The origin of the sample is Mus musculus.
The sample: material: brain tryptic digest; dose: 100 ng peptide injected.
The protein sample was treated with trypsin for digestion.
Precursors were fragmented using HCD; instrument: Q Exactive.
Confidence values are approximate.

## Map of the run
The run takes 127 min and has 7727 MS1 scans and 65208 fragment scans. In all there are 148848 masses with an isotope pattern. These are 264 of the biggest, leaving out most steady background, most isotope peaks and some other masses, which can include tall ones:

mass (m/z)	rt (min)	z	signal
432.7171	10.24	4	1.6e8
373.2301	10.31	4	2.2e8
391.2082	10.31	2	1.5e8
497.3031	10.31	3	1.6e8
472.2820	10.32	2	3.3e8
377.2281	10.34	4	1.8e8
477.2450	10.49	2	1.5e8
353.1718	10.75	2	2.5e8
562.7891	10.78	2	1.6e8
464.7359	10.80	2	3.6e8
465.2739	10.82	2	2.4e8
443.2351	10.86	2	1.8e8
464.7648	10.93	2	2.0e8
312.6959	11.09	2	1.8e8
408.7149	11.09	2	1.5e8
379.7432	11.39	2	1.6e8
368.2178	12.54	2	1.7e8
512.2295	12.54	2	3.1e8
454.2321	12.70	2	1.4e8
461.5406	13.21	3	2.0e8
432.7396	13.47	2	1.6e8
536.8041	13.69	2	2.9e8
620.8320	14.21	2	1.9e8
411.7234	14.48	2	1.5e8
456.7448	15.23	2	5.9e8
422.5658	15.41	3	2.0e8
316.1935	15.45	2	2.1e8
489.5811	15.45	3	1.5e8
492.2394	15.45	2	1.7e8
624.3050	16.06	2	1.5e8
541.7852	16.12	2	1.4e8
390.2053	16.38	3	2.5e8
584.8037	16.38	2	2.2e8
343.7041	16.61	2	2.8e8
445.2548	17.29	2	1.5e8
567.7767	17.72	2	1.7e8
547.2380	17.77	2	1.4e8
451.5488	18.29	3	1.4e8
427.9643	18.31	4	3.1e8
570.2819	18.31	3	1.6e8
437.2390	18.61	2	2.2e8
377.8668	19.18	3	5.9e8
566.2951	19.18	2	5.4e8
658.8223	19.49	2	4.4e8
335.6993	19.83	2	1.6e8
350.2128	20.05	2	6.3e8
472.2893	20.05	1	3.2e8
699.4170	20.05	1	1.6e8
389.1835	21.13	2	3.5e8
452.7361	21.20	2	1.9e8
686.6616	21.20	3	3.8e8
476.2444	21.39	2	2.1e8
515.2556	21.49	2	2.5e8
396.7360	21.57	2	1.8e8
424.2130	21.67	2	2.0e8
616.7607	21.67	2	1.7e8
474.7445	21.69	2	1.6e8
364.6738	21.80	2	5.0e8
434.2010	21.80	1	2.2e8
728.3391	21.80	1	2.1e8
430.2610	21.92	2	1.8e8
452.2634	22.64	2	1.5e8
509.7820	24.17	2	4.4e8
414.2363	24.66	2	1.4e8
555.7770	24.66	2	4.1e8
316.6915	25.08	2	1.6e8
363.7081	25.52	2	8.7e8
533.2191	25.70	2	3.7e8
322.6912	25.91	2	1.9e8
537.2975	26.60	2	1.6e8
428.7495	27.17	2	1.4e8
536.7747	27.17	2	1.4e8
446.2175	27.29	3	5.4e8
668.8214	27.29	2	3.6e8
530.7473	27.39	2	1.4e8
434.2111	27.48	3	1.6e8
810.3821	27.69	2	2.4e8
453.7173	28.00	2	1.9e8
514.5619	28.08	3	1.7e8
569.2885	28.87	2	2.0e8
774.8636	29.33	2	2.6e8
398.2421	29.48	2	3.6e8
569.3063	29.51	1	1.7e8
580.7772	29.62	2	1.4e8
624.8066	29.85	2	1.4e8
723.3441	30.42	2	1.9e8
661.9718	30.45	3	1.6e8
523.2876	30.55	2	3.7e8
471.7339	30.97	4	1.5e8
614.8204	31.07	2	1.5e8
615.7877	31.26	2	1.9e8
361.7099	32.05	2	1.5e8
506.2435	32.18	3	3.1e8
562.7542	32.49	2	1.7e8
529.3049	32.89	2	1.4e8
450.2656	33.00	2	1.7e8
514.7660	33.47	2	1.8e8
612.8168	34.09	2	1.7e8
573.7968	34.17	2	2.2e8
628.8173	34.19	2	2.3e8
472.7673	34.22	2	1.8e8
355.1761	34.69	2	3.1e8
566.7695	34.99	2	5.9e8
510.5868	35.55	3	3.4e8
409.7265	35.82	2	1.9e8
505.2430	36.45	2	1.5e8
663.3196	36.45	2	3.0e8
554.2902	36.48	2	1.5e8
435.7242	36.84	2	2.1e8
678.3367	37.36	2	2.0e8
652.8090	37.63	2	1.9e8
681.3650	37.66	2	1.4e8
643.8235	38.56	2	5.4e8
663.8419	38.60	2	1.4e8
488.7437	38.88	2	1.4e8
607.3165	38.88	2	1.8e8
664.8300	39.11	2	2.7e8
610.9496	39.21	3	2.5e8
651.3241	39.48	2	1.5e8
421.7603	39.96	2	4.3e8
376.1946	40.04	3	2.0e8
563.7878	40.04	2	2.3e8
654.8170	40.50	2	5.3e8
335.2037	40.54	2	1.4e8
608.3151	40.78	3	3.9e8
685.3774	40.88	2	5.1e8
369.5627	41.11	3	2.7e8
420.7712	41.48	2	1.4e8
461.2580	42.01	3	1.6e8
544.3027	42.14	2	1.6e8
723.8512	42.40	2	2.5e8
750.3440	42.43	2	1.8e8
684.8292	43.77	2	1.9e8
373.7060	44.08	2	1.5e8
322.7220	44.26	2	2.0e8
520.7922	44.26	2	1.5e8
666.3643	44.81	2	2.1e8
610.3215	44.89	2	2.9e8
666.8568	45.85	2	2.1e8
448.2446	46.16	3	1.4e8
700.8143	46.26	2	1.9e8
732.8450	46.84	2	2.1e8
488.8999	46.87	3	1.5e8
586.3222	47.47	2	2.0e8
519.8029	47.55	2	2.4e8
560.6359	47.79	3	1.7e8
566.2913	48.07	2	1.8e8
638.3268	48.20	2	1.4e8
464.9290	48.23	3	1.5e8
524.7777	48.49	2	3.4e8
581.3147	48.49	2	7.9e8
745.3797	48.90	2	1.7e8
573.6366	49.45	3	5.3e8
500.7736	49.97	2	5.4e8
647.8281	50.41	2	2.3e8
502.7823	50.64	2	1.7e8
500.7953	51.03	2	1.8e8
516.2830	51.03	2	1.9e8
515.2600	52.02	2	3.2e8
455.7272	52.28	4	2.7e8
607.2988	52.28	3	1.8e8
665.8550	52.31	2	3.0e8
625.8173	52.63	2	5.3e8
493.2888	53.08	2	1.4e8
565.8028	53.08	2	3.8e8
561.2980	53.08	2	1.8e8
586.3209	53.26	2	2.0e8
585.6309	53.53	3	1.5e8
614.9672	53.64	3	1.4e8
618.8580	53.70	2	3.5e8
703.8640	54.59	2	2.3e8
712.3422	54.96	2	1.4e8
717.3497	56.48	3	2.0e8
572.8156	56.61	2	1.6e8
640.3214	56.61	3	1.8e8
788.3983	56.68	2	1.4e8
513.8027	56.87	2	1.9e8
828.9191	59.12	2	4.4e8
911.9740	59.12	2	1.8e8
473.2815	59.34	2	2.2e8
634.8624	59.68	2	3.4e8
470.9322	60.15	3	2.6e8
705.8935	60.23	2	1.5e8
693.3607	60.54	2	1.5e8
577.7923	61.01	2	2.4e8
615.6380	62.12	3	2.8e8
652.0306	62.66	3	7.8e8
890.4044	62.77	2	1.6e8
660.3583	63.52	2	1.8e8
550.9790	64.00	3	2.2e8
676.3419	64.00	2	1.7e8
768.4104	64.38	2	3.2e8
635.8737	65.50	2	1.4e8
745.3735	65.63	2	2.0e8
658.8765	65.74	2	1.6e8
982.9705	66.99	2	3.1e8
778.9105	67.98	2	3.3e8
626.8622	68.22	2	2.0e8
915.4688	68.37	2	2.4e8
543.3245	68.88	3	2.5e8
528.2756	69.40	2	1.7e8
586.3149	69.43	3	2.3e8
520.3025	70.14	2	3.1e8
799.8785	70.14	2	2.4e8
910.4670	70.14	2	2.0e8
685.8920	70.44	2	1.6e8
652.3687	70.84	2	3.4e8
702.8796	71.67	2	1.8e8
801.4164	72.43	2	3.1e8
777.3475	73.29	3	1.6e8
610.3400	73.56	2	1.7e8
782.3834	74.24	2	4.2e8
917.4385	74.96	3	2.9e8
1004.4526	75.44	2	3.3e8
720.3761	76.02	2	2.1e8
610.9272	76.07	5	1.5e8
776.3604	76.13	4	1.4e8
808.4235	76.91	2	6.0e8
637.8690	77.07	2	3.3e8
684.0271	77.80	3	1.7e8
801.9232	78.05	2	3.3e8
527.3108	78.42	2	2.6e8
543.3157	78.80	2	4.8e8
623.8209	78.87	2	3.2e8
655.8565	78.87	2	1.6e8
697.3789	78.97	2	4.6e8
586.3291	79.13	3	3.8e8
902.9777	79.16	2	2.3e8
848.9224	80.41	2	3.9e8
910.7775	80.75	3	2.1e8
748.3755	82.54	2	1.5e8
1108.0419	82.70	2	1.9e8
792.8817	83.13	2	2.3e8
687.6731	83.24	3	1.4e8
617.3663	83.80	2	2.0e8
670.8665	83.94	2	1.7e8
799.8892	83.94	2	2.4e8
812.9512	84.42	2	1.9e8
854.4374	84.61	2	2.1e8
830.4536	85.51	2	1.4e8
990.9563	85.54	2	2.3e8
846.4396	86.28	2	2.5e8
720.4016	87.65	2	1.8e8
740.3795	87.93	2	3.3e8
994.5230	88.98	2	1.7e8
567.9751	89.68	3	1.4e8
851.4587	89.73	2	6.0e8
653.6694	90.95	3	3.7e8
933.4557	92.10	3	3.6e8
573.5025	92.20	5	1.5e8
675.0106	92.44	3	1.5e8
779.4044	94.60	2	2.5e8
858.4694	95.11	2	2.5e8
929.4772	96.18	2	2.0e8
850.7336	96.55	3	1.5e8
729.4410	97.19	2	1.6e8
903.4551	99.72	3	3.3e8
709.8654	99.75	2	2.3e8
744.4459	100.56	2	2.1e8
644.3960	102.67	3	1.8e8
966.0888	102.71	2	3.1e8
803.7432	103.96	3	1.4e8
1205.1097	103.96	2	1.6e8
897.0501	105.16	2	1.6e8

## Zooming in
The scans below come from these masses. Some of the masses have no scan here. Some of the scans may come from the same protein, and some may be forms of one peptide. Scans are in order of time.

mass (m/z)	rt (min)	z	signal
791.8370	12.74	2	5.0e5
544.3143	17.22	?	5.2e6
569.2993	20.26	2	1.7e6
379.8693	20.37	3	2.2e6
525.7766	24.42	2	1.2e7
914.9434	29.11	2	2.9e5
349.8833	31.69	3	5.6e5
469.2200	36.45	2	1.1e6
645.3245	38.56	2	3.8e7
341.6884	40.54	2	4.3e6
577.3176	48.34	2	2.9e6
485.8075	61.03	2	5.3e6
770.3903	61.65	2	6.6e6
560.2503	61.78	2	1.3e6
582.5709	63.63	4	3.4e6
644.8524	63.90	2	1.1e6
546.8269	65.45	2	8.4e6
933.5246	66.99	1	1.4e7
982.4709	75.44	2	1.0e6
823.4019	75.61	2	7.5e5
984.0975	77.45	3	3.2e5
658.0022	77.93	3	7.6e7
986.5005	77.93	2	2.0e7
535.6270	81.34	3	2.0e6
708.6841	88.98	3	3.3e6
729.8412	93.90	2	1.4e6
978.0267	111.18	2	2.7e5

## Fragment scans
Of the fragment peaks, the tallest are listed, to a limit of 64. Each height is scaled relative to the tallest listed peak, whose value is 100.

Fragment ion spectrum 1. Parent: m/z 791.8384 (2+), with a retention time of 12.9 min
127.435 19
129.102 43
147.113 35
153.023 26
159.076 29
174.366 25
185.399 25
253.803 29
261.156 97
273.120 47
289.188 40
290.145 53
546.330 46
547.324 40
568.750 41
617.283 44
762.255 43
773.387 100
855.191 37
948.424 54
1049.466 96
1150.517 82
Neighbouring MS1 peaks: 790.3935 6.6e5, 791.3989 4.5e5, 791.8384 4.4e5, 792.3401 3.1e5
Annotation:
147.113,y1
261.156,y2
948.424,y8
1049.466,y9
1150.517,y10
159.076,b2
273.120,b3
129.102,y1-H2O
Match: TGNC(cam)TTADQNC(cam)VNK - confident, 99%
From: Potassium voltage-gated channel subfamily A member 1 (Kcna1, P16388)

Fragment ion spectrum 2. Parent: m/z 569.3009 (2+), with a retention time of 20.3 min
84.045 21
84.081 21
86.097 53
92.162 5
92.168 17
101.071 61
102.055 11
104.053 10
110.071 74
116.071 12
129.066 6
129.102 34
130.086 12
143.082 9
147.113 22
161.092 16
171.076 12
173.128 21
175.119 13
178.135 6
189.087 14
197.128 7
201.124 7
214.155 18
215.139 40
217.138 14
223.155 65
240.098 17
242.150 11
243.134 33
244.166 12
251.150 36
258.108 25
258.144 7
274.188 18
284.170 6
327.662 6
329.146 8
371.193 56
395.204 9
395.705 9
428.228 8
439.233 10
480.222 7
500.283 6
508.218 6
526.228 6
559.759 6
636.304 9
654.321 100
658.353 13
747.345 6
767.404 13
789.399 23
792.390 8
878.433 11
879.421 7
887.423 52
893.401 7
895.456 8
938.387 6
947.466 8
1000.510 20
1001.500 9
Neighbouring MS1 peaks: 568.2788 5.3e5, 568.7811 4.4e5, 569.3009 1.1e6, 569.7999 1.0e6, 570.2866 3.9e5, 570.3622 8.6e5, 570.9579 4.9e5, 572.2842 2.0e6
Annotation:
147.113,y1
284.170,y2
428.228,y4
654.321,y6
327.662,y6++
895.456,y8
243.134,b2
371.193,b3
767.404,b7
129.102,y1-H2O
130.086,y1-NH3
636.304,y6-H2O
878.433,y8-NH3
439.233,y8-H2O++
215.139,a2
508.218,int. PEGSH
84.045,E-H2O immonium
84.081,K-NH3 immonium
86.097,L/I immonium
101.071,Q immonium
102.055,E immonium
110.071,H immonium
Match: LEQIPEGSHK - confident, 99%
From: Microtubule-associated protein (Map4, E9PZ43)
Likely also present: HINDSAPEVR (2+), giving y1 175.119, b2 251.150, y2 274.188, b4 480.222, y4 500.283, y6 658.353, y8 887.423, y9 1000.510

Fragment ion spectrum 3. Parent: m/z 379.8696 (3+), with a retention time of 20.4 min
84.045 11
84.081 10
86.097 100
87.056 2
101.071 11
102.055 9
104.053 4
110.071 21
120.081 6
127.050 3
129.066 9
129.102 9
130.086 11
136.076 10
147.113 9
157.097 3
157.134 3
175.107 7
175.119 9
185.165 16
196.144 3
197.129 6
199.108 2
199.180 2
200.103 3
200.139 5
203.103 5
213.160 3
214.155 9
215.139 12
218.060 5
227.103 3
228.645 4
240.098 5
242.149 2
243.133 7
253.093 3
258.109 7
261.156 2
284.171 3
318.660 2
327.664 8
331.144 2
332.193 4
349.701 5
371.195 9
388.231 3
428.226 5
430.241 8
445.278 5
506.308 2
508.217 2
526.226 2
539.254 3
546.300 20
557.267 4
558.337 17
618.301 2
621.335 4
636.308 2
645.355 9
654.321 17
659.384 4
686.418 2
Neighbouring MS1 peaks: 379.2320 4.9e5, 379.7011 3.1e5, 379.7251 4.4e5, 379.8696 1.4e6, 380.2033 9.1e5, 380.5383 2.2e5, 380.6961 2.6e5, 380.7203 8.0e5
Same neutral mass as scan 2, at another charge and at about the same time. Shared peaks include scan 2's b2, b3, y1, y2, y4, y6 and y6++.
Annotation:
147.113,y1
284.171,y2
428.226,y4
557.267,y5
654.321,y6
327.664,y6++
243.133,b2
371.195,b3
129.102,y1-H2O
130.086,y1-NH3
539.254,y5-H2O
636.308,y6-H2O
318.660,y6-H2O++
215.139,a2
199.108,int. PE-CO
214.155,int. QI-CO
227.103,int. PE
240.098,int. EQ-H2O
242.149,int. QI
258.109,int. EQ
508.217,int. PEGSH
84.045,E-H2O immonium
84.081,K-NH3 immonium
86.097,L/I immonium
101.071,Q immonium
102.055,E immonium
110.071,H immonium
Match: LEQIPEGSHK - confident, 99%
From: Microtubule-associated protein (Map4, E9PZ43)

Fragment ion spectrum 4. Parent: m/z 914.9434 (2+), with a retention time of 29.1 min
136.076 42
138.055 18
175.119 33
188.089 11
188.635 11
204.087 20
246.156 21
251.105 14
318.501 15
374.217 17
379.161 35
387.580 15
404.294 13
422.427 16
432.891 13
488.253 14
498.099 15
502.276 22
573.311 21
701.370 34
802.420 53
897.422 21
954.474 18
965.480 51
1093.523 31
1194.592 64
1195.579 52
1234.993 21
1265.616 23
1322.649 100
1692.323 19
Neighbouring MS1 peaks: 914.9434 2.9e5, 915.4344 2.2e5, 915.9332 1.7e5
Annotation:
175.119,y1
246.156,y2
374.217,y3
502.276,y4
573.311,y5
701.370,y6
802.420,y7
965.480,y8
1093.523,y9
1194.592,y10
1265.616,y11
1322.649,y12
379.161,b4
251.105,int. YS
136.076,Y immonium
Match: AGYSQGATQYTQAQQAR - confident, 99%
From: Zinc finger RNA-binding protein (Zfr, O88532)

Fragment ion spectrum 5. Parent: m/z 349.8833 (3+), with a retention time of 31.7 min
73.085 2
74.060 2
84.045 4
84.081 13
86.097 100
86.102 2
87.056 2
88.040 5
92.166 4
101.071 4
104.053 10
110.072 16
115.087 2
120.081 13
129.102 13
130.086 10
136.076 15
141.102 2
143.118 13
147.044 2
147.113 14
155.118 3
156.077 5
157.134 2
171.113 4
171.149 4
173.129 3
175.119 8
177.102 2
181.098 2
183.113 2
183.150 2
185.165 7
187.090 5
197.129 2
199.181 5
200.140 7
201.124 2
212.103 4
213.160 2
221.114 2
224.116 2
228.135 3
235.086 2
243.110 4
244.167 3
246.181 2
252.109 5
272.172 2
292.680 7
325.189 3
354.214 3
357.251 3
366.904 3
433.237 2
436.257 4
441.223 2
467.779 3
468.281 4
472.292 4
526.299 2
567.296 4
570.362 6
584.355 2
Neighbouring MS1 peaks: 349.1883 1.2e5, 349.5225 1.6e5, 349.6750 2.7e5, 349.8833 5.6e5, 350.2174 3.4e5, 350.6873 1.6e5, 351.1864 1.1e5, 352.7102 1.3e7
Annotation:
147.113,y1
74.060,y1++
246.181,y2
570.362,y5
354.214,y6++
467.779,y8++
129.102,y1-H2O
130.086,y1-NH3
199.181,a2
185.165,int. IV-CO
200.140,int. LN-CO
212.103,int. PN
213.160,int. IV
224.116,int. NH-CO
228.135,int. LN
252.109,int. NH
325.189,int. PNI
84.081,K-NH3 immonium
86.097,L/I immonium
87.056,N immonium
110.072,H immonium
Match: ILNHPNIVK - confident, 99%
From: Serine/threonine-protein kinase MARK1 (Mark1, Q8VHJ5) (or a close relative)

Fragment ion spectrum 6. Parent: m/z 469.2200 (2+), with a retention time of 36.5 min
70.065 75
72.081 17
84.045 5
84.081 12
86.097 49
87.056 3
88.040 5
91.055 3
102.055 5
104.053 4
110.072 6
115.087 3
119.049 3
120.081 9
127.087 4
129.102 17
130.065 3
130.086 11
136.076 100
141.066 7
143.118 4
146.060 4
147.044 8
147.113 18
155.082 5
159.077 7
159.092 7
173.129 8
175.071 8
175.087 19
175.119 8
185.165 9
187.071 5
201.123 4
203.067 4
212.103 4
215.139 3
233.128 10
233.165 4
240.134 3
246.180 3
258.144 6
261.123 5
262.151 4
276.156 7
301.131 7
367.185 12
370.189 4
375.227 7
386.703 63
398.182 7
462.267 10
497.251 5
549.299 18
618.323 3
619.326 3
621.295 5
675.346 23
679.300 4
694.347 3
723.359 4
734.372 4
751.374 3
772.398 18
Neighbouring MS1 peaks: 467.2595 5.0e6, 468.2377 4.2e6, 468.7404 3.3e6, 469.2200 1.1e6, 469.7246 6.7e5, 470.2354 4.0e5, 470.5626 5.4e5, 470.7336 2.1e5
Annotation:
175.119,y1
262.151,y2
462.267,y4
549.299,y5
751.374,y6
187.071,b2
367.185,y6-H2O++
159.077,a2
86.097,L/I immonium
88.040,D immonium
159.092,W immonium
Match: ADW(ox)SSLSR - leaning, 75%
From: Cytochrome c oxidase subunit 4 isoform 1, mitochondrial (Cox4i1, P19783), if the peptide is right

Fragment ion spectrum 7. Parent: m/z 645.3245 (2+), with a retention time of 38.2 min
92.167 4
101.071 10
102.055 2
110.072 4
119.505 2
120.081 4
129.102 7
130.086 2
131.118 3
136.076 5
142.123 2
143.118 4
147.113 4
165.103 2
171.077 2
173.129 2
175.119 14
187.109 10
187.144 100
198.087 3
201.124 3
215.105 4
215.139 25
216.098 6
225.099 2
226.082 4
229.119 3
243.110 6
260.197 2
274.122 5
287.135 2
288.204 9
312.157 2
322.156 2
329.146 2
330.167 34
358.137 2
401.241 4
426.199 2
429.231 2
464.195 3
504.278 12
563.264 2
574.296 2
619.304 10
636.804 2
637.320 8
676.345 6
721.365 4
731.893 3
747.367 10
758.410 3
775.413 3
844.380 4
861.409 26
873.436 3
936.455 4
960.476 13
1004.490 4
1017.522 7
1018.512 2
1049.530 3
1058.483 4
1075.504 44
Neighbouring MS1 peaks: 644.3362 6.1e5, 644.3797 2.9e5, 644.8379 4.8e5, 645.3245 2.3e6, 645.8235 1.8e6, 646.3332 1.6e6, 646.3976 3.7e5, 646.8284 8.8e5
Annotation:
175.119,y1
288.204,y2
504.278,y4
619.304,y5
747.367,y6
861.409,y7
960.476,y8
1075.504,y9
215.139,b2
330.167,b3
429.231,b4
844.380,y7-NH3
1058.483,y9-NH3
312.157,b3-H2O
187.144,a2
401.241,a4
636.804,parent-NH3++
201.124,int. LD-CO
229.119,int. LD
243.110,int. NQ
329.146,int. DVN
358.137,int. NQD
101.071,Q immonium
102.055,E immonium
Match: TLDVNQDSELR - confident, 99%
From: Protein S100-A13 (S100a13, P97352)

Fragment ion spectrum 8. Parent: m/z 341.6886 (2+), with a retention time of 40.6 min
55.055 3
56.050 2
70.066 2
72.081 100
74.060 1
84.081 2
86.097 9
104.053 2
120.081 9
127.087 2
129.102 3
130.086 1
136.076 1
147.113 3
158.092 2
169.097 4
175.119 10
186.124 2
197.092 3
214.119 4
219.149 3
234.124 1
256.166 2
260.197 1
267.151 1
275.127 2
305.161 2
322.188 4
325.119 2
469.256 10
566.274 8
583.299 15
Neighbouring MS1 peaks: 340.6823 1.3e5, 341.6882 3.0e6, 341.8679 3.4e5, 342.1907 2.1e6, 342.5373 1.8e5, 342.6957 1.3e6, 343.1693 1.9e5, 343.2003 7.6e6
Annotation:
147.113,y1
469.256,y5
583.299,y6
214.119,b2
129.102,y1-H2O
130.086,y1-NH3
566.274,y6-NH3
197.092,b2-NH3
186.124,a2
72.081,V immonium
84.081,K-NH3 immonium
Match: VNGAGHK - tentative, 45%
From: Proprotein convertase subtilisin/kexin type 6 (Pcsk6, F6XJP7), if the peptide is right

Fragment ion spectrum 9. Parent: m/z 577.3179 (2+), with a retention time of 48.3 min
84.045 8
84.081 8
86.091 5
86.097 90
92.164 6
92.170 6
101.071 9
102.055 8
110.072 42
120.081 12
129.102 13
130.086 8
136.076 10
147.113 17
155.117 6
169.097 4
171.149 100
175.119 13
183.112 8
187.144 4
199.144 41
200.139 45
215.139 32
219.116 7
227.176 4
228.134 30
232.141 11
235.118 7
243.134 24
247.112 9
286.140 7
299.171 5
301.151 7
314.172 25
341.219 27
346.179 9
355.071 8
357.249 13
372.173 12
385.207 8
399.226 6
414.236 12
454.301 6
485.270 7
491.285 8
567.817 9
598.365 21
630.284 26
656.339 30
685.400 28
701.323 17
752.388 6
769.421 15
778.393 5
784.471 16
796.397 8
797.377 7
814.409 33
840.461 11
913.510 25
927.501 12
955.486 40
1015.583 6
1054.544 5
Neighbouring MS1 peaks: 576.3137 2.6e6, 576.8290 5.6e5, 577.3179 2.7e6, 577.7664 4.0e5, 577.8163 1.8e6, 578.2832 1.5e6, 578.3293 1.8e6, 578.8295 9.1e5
Annotation: none made
Match: no confident match

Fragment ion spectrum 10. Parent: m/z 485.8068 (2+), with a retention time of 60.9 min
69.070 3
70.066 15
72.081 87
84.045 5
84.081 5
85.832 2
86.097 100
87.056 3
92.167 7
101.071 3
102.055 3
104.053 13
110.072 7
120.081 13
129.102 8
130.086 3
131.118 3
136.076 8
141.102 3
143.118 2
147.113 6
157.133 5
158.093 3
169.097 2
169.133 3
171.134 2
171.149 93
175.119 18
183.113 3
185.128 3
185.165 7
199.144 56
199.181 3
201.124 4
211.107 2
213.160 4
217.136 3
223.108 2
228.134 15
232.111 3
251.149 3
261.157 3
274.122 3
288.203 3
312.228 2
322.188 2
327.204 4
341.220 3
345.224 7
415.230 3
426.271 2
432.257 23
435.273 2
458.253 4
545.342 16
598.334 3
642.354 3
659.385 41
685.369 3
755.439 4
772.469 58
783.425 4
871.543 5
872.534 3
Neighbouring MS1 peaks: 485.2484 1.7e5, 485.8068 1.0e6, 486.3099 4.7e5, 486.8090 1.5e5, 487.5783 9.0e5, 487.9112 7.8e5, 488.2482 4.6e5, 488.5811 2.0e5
Annotation:
175.119,y1
288.203,y2
345.224,y3
432.257,y4
545.342,y5
659.385,y6
772.469,y7
871.543,y8
199.144,b2
312.228,b3
426.271,b4
158.093,y1-NH3
415.230,y4-NH3
642.354,y6-NH3
755.439,y7-NH3
171.149,a2
183.113,int. IS-H2O
185.165,int. VI-CO
201.124,int. IS
213.160,int. VI
228.134,int. IN
327.204,int. VIN
341.220,int. INI
72.081,V immonium
86.097,L/I immonium
87.056,N immonium
Match: VVINISGLR - confident, 99%
From: Potassium voltage-gated channel subfamily A member 1 (Kcna1, P16388) (or a close relative)

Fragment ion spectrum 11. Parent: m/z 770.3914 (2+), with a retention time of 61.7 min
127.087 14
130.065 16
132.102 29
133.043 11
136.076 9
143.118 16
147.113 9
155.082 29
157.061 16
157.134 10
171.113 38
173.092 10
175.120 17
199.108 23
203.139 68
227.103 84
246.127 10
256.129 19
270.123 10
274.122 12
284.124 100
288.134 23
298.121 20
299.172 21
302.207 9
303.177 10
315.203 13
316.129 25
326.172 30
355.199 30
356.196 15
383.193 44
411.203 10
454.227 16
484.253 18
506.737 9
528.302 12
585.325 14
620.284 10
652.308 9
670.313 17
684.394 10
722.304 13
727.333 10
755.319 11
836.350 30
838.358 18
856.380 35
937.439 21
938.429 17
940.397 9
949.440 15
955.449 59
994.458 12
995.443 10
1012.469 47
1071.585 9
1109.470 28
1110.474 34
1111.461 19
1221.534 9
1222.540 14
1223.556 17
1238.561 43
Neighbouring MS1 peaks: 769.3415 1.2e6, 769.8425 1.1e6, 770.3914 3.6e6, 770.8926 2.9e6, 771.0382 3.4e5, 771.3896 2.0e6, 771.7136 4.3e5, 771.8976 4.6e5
Annotation:
132.102,y1
203.139,y2
302.207,y3
528.302,y5
585.325,y6
684.394,y7
171.113,b2
299.172,b3
356.196,b4
484.253,b5
670.313,b7
727.333,b8
856.380,b9
955.449,b10
1012.469,b11
1238.561,b13
652.308,b7-H2O
937.439,b10-H2O
938.429,b10-NH3
994.458,b11-H2O
995.443,b11-NH3
1221.534,b13-NH3
143.118,a2
284.124,int. GPE
326.172,int. PEV
383.193,int. EVGP
Match: VAQGQGEGEVGPEVAL - confident, 99%
From: NADH dehydrogenase [ubiquinone] 1 beta subcomplex subunit 7 (Ndufb7, Q9CR61)

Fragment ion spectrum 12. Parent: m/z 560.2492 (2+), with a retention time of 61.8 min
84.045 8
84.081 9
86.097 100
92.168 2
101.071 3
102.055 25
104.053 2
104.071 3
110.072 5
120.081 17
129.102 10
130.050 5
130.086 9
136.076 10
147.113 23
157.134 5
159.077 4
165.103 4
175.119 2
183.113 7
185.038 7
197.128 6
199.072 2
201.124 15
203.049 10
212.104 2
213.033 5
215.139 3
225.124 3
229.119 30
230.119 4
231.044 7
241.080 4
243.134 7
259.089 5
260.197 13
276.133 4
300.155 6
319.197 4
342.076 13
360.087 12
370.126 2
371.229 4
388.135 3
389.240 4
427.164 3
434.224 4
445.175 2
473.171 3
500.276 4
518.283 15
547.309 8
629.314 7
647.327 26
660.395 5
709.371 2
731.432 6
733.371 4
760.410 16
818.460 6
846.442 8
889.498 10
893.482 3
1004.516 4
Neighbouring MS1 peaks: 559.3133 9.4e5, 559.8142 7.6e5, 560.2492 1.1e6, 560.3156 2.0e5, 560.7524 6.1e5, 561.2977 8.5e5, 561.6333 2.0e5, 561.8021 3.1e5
Annotation:
147.113,y1
260.197,y2
389.240,y3
518.283,y4
647.327,y5
760.410,y6
231.044,b2
360.087,b3
473.171,b4
129.102,y1-H2O
130.086,y1-NH3
371.229,y3-H2O
500.276,y4-H2O
629.314,y5-H2O
213.033,b2-H2O
342.076,b3-H2O
203.049,a2
445.175,a4
215.139,int. EL-CO
225.124,int. EL-H2O
243.134,int. EL
370.126,int. EEE-H2O
388.135,int. EEE
84.045,E-H2O immonium
84.081,K-NH3 immonium
86.097,L/I immonium
102.055,E immonium
Match: C(pyrocam)SELEEELK - leaning, 75%
From: Tropomyosin alpha-3 chain (Tpm3, P21107), if the peptide is right

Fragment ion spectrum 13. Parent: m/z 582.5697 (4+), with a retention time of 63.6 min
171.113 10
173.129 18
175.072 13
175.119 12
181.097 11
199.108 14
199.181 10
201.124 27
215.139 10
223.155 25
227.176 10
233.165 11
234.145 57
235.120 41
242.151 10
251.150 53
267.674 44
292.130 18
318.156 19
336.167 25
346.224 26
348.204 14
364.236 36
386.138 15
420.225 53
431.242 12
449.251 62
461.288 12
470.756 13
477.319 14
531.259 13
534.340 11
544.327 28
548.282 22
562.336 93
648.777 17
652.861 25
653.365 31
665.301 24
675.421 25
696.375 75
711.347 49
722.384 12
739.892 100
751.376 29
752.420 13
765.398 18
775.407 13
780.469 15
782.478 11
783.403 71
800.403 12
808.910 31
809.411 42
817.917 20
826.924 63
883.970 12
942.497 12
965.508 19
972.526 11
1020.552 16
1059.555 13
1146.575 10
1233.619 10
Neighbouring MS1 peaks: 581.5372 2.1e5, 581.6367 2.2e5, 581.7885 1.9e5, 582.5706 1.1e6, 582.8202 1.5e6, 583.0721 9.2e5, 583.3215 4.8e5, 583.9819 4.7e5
Annotation:
234.145,y2
420.225,y3
548.282,y4
711.347,y5
1020.552,y8
652.861,y10++
696.375,y11++
739.892,y12++
783.403,y13++
826.924,y14++
199.108,b2
336.167,b3
449.251,b4
562.336,b5
675.421,b6
752.420,b14++
531.259,y4-NH3
817.917,y14-H2O++
181.097,b2-H2O
318.156,b3-H2O
431.242,b4-H2O
544.327,b5-H2O
171.113,a2
534.340,a5
173.129,int. LS-CO
175.072,int. SS
199.181,int. LI-CO
201.124,int. LS
223.155,int. HL-CO
227.176,int. LI
235.120,int. PH
251.150,int. HL
292.130,int. YQ
348.204,int. PHL
364.236,int. HLI
461.288,int. PHLI
477.319,int. HLIL
653.365,y10++ 13C
Match: TPHLILSSSSQRPVIYQWSK - confident, 99%
From: Leucine-rich glioma-inactivated protein 1 (Lgi1, Q9JIA1)

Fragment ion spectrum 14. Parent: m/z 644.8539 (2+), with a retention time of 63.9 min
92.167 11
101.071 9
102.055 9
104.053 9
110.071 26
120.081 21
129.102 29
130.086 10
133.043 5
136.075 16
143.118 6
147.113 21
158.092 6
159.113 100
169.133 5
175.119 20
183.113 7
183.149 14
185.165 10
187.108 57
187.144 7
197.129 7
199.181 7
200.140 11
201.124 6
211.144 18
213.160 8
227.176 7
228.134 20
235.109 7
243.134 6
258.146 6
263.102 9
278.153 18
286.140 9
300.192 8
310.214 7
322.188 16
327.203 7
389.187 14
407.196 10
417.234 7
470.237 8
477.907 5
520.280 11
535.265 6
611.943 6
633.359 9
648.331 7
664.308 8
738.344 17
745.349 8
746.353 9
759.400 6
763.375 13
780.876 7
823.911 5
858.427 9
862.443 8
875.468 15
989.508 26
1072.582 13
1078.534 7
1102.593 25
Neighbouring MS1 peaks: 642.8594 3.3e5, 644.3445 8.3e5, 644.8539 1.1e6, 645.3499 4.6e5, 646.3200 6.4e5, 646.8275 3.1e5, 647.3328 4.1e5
Annotation:
147.113,y1
278.153,y2
407.196,y3
520.280,y4
633.359,y5
875.468,y7
989.508,y8
1102.593,y9
187.108,b2
300.192,b3
129.102,y1-H2O
130.086,y1-NH3
389.187,y3-H2O
159.113,a2
185.165,int. VL-CO
199.181,int. LL-CO
200.140,int. LN-CO
213.160,int. VL
227.176,int. LL
228.134,int. LN
243.134,int. LE
327.203,int. VLN
470.237,int. LNNQ
101.071,Q immonium
102.055,E immonium
104.053,M immonium
Match: SVLNNQLLEMK - confident, 99%
From: CAP-Gly domain-containing linker protein 1 (Clip1, Q922J3)

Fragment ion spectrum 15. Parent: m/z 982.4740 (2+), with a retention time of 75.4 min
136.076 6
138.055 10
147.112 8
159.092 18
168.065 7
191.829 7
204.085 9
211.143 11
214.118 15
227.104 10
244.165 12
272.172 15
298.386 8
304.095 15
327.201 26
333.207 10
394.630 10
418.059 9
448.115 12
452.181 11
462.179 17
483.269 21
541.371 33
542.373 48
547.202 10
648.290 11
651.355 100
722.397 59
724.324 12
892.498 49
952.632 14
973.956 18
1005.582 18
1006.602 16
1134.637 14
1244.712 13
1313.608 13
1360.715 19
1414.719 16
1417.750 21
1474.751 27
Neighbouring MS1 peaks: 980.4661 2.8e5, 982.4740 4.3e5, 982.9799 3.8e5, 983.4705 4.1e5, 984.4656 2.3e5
Annotation:
272.172,y2
483.269,y4
651.355,y6
722.397,y7
892.498,y9
1005.582,y10
1134.637,y11
1360.715,y13
1417.750,y14
1474.751,y15
304.095,b3
547.202,b5
1313.608,b13
973.956,parent-NH3++
227.104,int. PE
159.092,W immonium
Match: MDGWGGPEELGLAPAPNPR - confident, 99%
From: Protein shisa-7 (Shisa7, Q8C3Q5)

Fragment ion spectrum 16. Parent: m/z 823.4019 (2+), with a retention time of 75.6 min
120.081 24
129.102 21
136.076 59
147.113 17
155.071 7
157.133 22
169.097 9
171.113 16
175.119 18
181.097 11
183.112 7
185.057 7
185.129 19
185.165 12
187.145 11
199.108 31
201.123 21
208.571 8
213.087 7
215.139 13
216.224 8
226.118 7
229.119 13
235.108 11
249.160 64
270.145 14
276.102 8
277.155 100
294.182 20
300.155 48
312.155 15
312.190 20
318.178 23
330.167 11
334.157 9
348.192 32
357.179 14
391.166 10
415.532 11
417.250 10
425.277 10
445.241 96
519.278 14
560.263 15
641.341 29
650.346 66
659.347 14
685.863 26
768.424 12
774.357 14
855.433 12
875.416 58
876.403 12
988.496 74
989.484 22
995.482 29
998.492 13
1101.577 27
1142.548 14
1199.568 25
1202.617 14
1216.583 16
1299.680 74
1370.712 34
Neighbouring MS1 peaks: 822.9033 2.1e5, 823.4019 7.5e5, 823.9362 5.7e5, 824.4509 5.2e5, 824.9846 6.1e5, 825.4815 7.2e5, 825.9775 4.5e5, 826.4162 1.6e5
Annotation:
147.113,y1
318.178,y3
417.250,y4
995.482,y9
1142.548,y10
1199.568,y11
185.129,b2
300.155,b3
129.102,y1-H2O
157.133,a2
120.081,F immonium
Match: IADFGFSNEFTVGNK - confident, 99%
From: Serine/threonine-protein kinase MARK1 (Mark1, Q8VHJ5)
Likely also present: YLAPTILTDVDPNSK (2+), giving b2 277.155, b3 348.192, y4 445.241, y8 875.416, y9 988.496, y10 1101.577, b12 1299.680, y13 1370.712

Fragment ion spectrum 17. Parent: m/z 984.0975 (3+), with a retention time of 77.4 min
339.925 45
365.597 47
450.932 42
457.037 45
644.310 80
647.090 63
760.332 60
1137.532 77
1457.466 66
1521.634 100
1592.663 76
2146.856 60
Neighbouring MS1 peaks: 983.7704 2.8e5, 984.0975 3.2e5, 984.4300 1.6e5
Annotation:
644.310,y5
1521.634,y13
1592.663,y14
760.332,b7
Match: MSAQENVPVMN(deam)GVAGPDSEDYNPWADR - tentative, 45% / MSAQENVPVMNGVAGPDSEDYNPWADR via the M+1 peak - doubtful, 10%
The extra dalton could be deamidation or an isotope peak.
From: BAR/IMD domain-containing adapter protein 2 (Baiap2, Q8BKX1), if the peptide is right

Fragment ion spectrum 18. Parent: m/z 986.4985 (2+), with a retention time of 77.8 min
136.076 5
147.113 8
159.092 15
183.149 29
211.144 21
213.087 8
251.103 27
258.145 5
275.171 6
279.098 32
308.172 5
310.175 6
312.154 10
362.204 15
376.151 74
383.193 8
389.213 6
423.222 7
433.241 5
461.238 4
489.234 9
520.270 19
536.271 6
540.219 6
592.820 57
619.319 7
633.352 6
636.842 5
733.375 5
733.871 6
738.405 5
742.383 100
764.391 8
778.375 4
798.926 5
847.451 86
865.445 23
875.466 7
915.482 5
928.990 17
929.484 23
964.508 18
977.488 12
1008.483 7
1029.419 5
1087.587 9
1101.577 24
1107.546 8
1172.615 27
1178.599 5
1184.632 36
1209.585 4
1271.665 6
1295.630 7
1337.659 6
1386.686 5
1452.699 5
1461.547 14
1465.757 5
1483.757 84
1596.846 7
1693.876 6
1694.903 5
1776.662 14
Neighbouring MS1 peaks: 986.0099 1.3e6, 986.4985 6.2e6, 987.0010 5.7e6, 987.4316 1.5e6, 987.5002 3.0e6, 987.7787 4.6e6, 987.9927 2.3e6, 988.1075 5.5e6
Annotation:
147.113,y1
275.171,y2
362.204,y3
433.241,y4
520.270,y5
633.352,y6
764.391,y7
865.445,y8
964.508,y9
1101.577,y10
1172.615,y11
1271.665,y12
1386.686,y13
1483.757,y14
742.383,y14++
1596.846,y15
798.926,y15++
1693.876,y16
847.451,y16++
928.990,y17++
279.098,b2
376.151,b3
489.234,b4
1008.483,b9
1107.546,b10
1452.699,b13
258.145,y2-NH3
1465.757,y14-H2O
733.375,y14-H2O++
733.871,y14-NH3++
251.103,a2
461.238,a4
977.488,parent-H2O++
183.149,int. PL-CO
211.144,int. PL
213.087,int. PD
308.172,int. VAH
312.154,int. PDV
383.193,int. PDVA
423.222,int. PLPD
619.319,int. PDVAHV
136.076,Y immonium
929.484,y17++ 13C
Match: DYPLPDVAHVTMLSASQK - confident, 99%
From: Cytochrome c oxidase subunit 4 isoform 1, mitochondrial (Cox4i1, P19783)

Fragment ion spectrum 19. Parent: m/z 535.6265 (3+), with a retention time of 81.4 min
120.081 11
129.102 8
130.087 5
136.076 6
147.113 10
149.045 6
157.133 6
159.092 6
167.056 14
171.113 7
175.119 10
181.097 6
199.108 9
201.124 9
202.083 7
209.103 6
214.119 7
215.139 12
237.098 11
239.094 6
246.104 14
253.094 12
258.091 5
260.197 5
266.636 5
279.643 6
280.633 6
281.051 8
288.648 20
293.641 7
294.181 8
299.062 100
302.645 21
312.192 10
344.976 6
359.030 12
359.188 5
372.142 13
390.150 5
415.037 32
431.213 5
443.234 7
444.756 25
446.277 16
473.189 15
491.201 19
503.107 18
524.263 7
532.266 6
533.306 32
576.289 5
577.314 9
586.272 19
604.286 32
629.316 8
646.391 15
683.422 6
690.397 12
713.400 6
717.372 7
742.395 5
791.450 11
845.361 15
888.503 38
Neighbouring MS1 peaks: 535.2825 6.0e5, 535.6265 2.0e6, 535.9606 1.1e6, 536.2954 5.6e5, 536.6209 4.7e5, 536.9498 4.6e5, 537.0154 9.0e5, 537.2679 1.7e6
Annotation:
147.113,y1
260.197,y2
446.277,y3
577.314,y4
690.397,y5
791.450,y6
888.503,y7
444.756,y7++
253.094,b2
390.150,b3
491.201,b4
246.104,b4++
604.286,b5
302.645,b5++
717.372,b6
359.188,b6++
129.102,y1-H2O
130.087,y1-NH3
372.142,b3-H2O
473.189,b4-H2O
237.098,b4-H2O++
586.272,b5-H2O
293.641,b5-H2O++
576.289,a5
294.181,int. IPT-H2O
312.192,int. IPT
431.213,int. IMW
443.234,int. PTIM
629.316,int. PTIMW
742.395,int. PTIMWL
159.092,W immonium
Match: HDHTLIPTIMWLK - confident, 99%
From: Neuronal cell adhesion molecule (Nrcam, Q810U4)

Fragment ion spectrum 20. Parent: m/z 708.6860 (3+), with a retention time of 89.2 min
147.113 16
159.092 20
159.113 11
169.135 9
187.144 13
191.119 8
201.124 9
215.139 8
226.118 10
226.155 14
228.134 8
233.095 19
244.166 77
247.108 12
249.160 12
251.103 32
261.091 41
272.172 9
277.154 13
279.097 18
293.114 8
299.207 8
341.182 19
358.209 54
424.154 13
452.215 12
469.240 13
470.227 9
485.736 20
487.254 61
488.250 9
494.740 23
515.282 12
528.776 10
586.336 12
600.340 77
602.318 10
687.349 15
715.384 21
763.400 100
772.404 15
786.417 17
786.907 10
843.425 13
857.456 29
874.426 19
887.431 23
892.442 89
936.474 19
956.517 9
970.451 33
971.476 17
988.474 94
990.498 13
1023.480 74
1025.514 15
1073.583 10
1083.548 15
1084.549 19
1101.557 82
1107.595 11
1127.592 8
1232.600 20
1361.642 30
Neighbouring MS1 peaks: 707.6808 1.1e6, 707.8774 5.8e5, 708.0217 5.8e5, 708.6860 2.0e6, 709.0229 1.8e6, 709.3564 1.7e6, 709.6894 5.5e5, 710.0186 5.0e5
Annotation:
147.113,y1
244.166,y2
358.209,y3
487.254,y4
600.340,y5
763.400,y6
892.442,y7
1023.480,y8
299.207,b3
586.336,b5
772.404,b7
887.431,b8
988.474,b9
494.740,b9++
1101.557,b10
1232.600,b11
1361.642,b12
226.155,y2-H2O
341.182,y3-NH3
469.240,y4-H2O
470.227,y4-NH3
874.426,y7-H2O
485.736,b9-H2O++
1083.548,b10-H2O
187.144,int. IT-CO
215.139,int. IT
233.095,int. ME-CO
249.160,int. YL-CO
261.091,int. ME
277.154,int. YL
293.114,int. EY
424.154,int. MEY
159.092,W immonium
1084.549,b10-H2O 13C
Match: KGITWGEDTLMEYLENPK - confident, 99%
From: Cytochrome c, somatic (Cycs, P62897)

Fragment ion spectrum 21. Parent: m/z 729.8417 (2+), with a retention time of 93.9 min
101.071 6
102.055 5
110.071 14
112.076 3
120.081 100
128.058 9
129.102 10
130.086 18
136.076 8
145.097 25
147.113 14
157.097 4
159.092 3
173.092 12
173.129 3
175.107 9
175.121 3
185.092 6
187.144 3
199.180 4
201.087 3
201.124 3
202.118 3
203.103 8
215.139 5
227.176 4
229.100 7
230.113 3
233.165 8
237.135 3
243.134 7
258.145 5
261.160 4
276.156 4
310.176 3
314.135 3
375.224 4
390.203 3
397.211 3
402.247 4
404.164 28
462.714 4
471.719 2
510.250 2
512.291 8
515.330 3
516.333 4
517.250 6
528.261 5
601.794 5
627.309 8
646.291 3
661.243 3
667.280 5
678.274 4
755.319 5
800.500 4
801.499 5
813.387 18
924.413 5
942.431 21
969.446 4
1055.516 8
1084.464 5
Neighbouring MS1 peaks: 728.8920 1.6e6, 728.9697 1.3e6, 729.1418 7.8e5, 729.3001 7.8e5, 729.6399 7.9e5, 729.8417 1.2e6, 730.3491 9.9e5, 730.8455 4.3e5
Annotation:
147.113,y1
276.156,y2
375.224,y3
627.309,y5
813.387,y6
942.431,y7
471.719,y7++
1055.516,y8
528.261,y8++
601.794,y9++
404.164,b3
517.250,b4
646.291,b5
1084.464,b8
129.102,y1-H2O
130.086,y1-NH3
258.145,y2-H2O
924.413,y7-H2O
462.714,y7-H2O++
229.100,a2
215.139,int. LE-CO
233.165,int. IF-CO
237.135,int. HV
243.134,int. LE
261.160,int. IF
390.203,int. FLE
102.055,E immonium
110.071,H immonium
120.081,F immonium
159.092,W immonium
Match: C(pyrocam)IFLEWDHVEK - leaning, 75%
From: Leucine-rich glioma-inactivated protein 1 (Lgi1, Q9JIA1), if the peptide is right

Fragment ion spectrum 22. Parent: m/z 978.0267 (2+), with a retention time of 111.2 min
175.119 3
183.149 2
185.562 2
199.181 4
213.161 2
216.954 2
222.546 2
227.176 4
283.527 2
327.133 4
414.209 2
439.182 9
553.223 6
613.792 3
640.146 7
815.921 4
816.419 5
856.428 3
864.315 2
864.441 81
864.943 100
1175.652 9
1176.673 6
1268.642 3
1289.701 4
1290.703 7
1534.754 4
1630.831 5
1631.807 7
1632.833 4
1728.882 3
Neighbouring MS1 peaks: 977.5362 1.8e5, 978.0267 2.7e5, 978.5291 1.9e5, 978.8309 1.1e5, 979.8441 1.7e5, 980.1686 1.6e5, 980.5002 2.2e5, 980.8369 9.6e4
Annotation:
175.119,y1
1175.652,y9
1289.701,y10
1630.831,y13
815.921,y13++
864.441,y14++
227.176,b2
199.181,a2
439.182,int. PPED
553.223,int. PPEDN
816.419,y13++ 13C
864.943,y14++ 13C
1290.703,y10 13C
Match: LLPPEDNPLWQYLLSR via the M+1 peak - tentative, 40% / LLPPEDN(deam)PLWQYLLSR - doubtful, 35%
The extra dalton could be deamidation or an isotope peak.
From: Catechol O-methyltransferase domain-containing protein 1 (Comtd1, Q8BIG7), if the peptide is right

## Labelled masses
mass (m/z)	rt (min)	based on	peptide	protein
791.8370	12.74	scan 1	TGNC(cam)TTADQNC(cam)VNK	Kcna1
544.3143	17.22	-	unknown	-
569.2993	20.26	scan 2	LEQIPEGSHK	Map4
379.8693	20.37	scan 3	LEQIPEGSHK	Map4
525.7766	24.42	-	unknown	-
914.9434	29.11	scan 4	AGYSQGATQYTQAQQAR	Zfr
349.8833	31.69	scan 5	ILNHPNIVK	Mark1 (or a close relative)
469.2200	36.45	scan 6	ADW(ox)SSLSR (uncertain)	Cox4i1, if the peptide is right
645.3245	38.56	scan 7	TLDVNQDSELR	S100a13
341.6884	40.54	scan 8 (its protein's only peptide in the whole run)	VNGAGHK (only a guess)	Pcsk6, if the peptide is right (rests on one peptide)
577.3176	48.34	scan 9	unknown	-
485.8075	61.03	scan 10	VVINISGLR	Kcna1 (or a close relative)
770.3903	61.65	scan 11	VAQGQGEGEVGPEVAL	Ndufb7
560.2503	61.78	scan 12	C(pyrocam)SELEEELK (uncertain)	Tpm3, if the peptide is right
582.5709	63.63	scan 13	TPHLILSSSSQRPVIYQWSK	Lgi1
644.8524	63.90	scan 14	SVLNNQLLEMK	Clip1
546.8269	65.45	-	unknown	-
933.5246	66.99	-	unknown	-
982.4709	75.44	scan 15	MDGWGGPEELGLAPAPNPR	Shisa7
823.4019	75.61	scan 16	IADFGFSNEFTVGNK	Mark1
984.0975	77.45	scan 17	MSAQENVPVMN(deam)GVAGPDSEDYNPWADR (only a guess)	Baiap2, if the peptide is right
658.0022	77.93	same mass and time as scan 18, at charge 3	DYPLPDVAHVTMLSASQK	Cox4i1
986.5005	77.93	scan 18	DYPLPDVAHVTMLSASQK	Cox4i1
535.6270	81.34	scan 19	HDHTLIPTIMWLK	Nrcam
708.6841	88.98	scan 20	KGITWGEDTLMEYLENPK	Cycs
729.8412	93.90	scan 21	C(pyrocam)IFLEWDHVEK (uncertain)	Lgi1, if the peptide is right
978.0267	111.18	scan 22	LLPPEDNPLWQYLLSR via the M+1 peak (only a guess)	Comtd1, if the peptide is right

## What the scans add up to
- Scans 1 and 10: 2 peptides of Potassium voltage-gated channel subfamily A member 1 (Kcna1, P16388). These scans cover residues 39-47 and 475-488 of its 495 residues. 1 of the peptides could also come from a close relative.
- Scans 5 and 16: 2 peptides of Serine/threonine-protein kinase MARK1 (Mark1, Q8VHJ5). These scans cover residues 113-121 and 198-212 of its 795 residues. 1 of the peptides could also come from a close relative.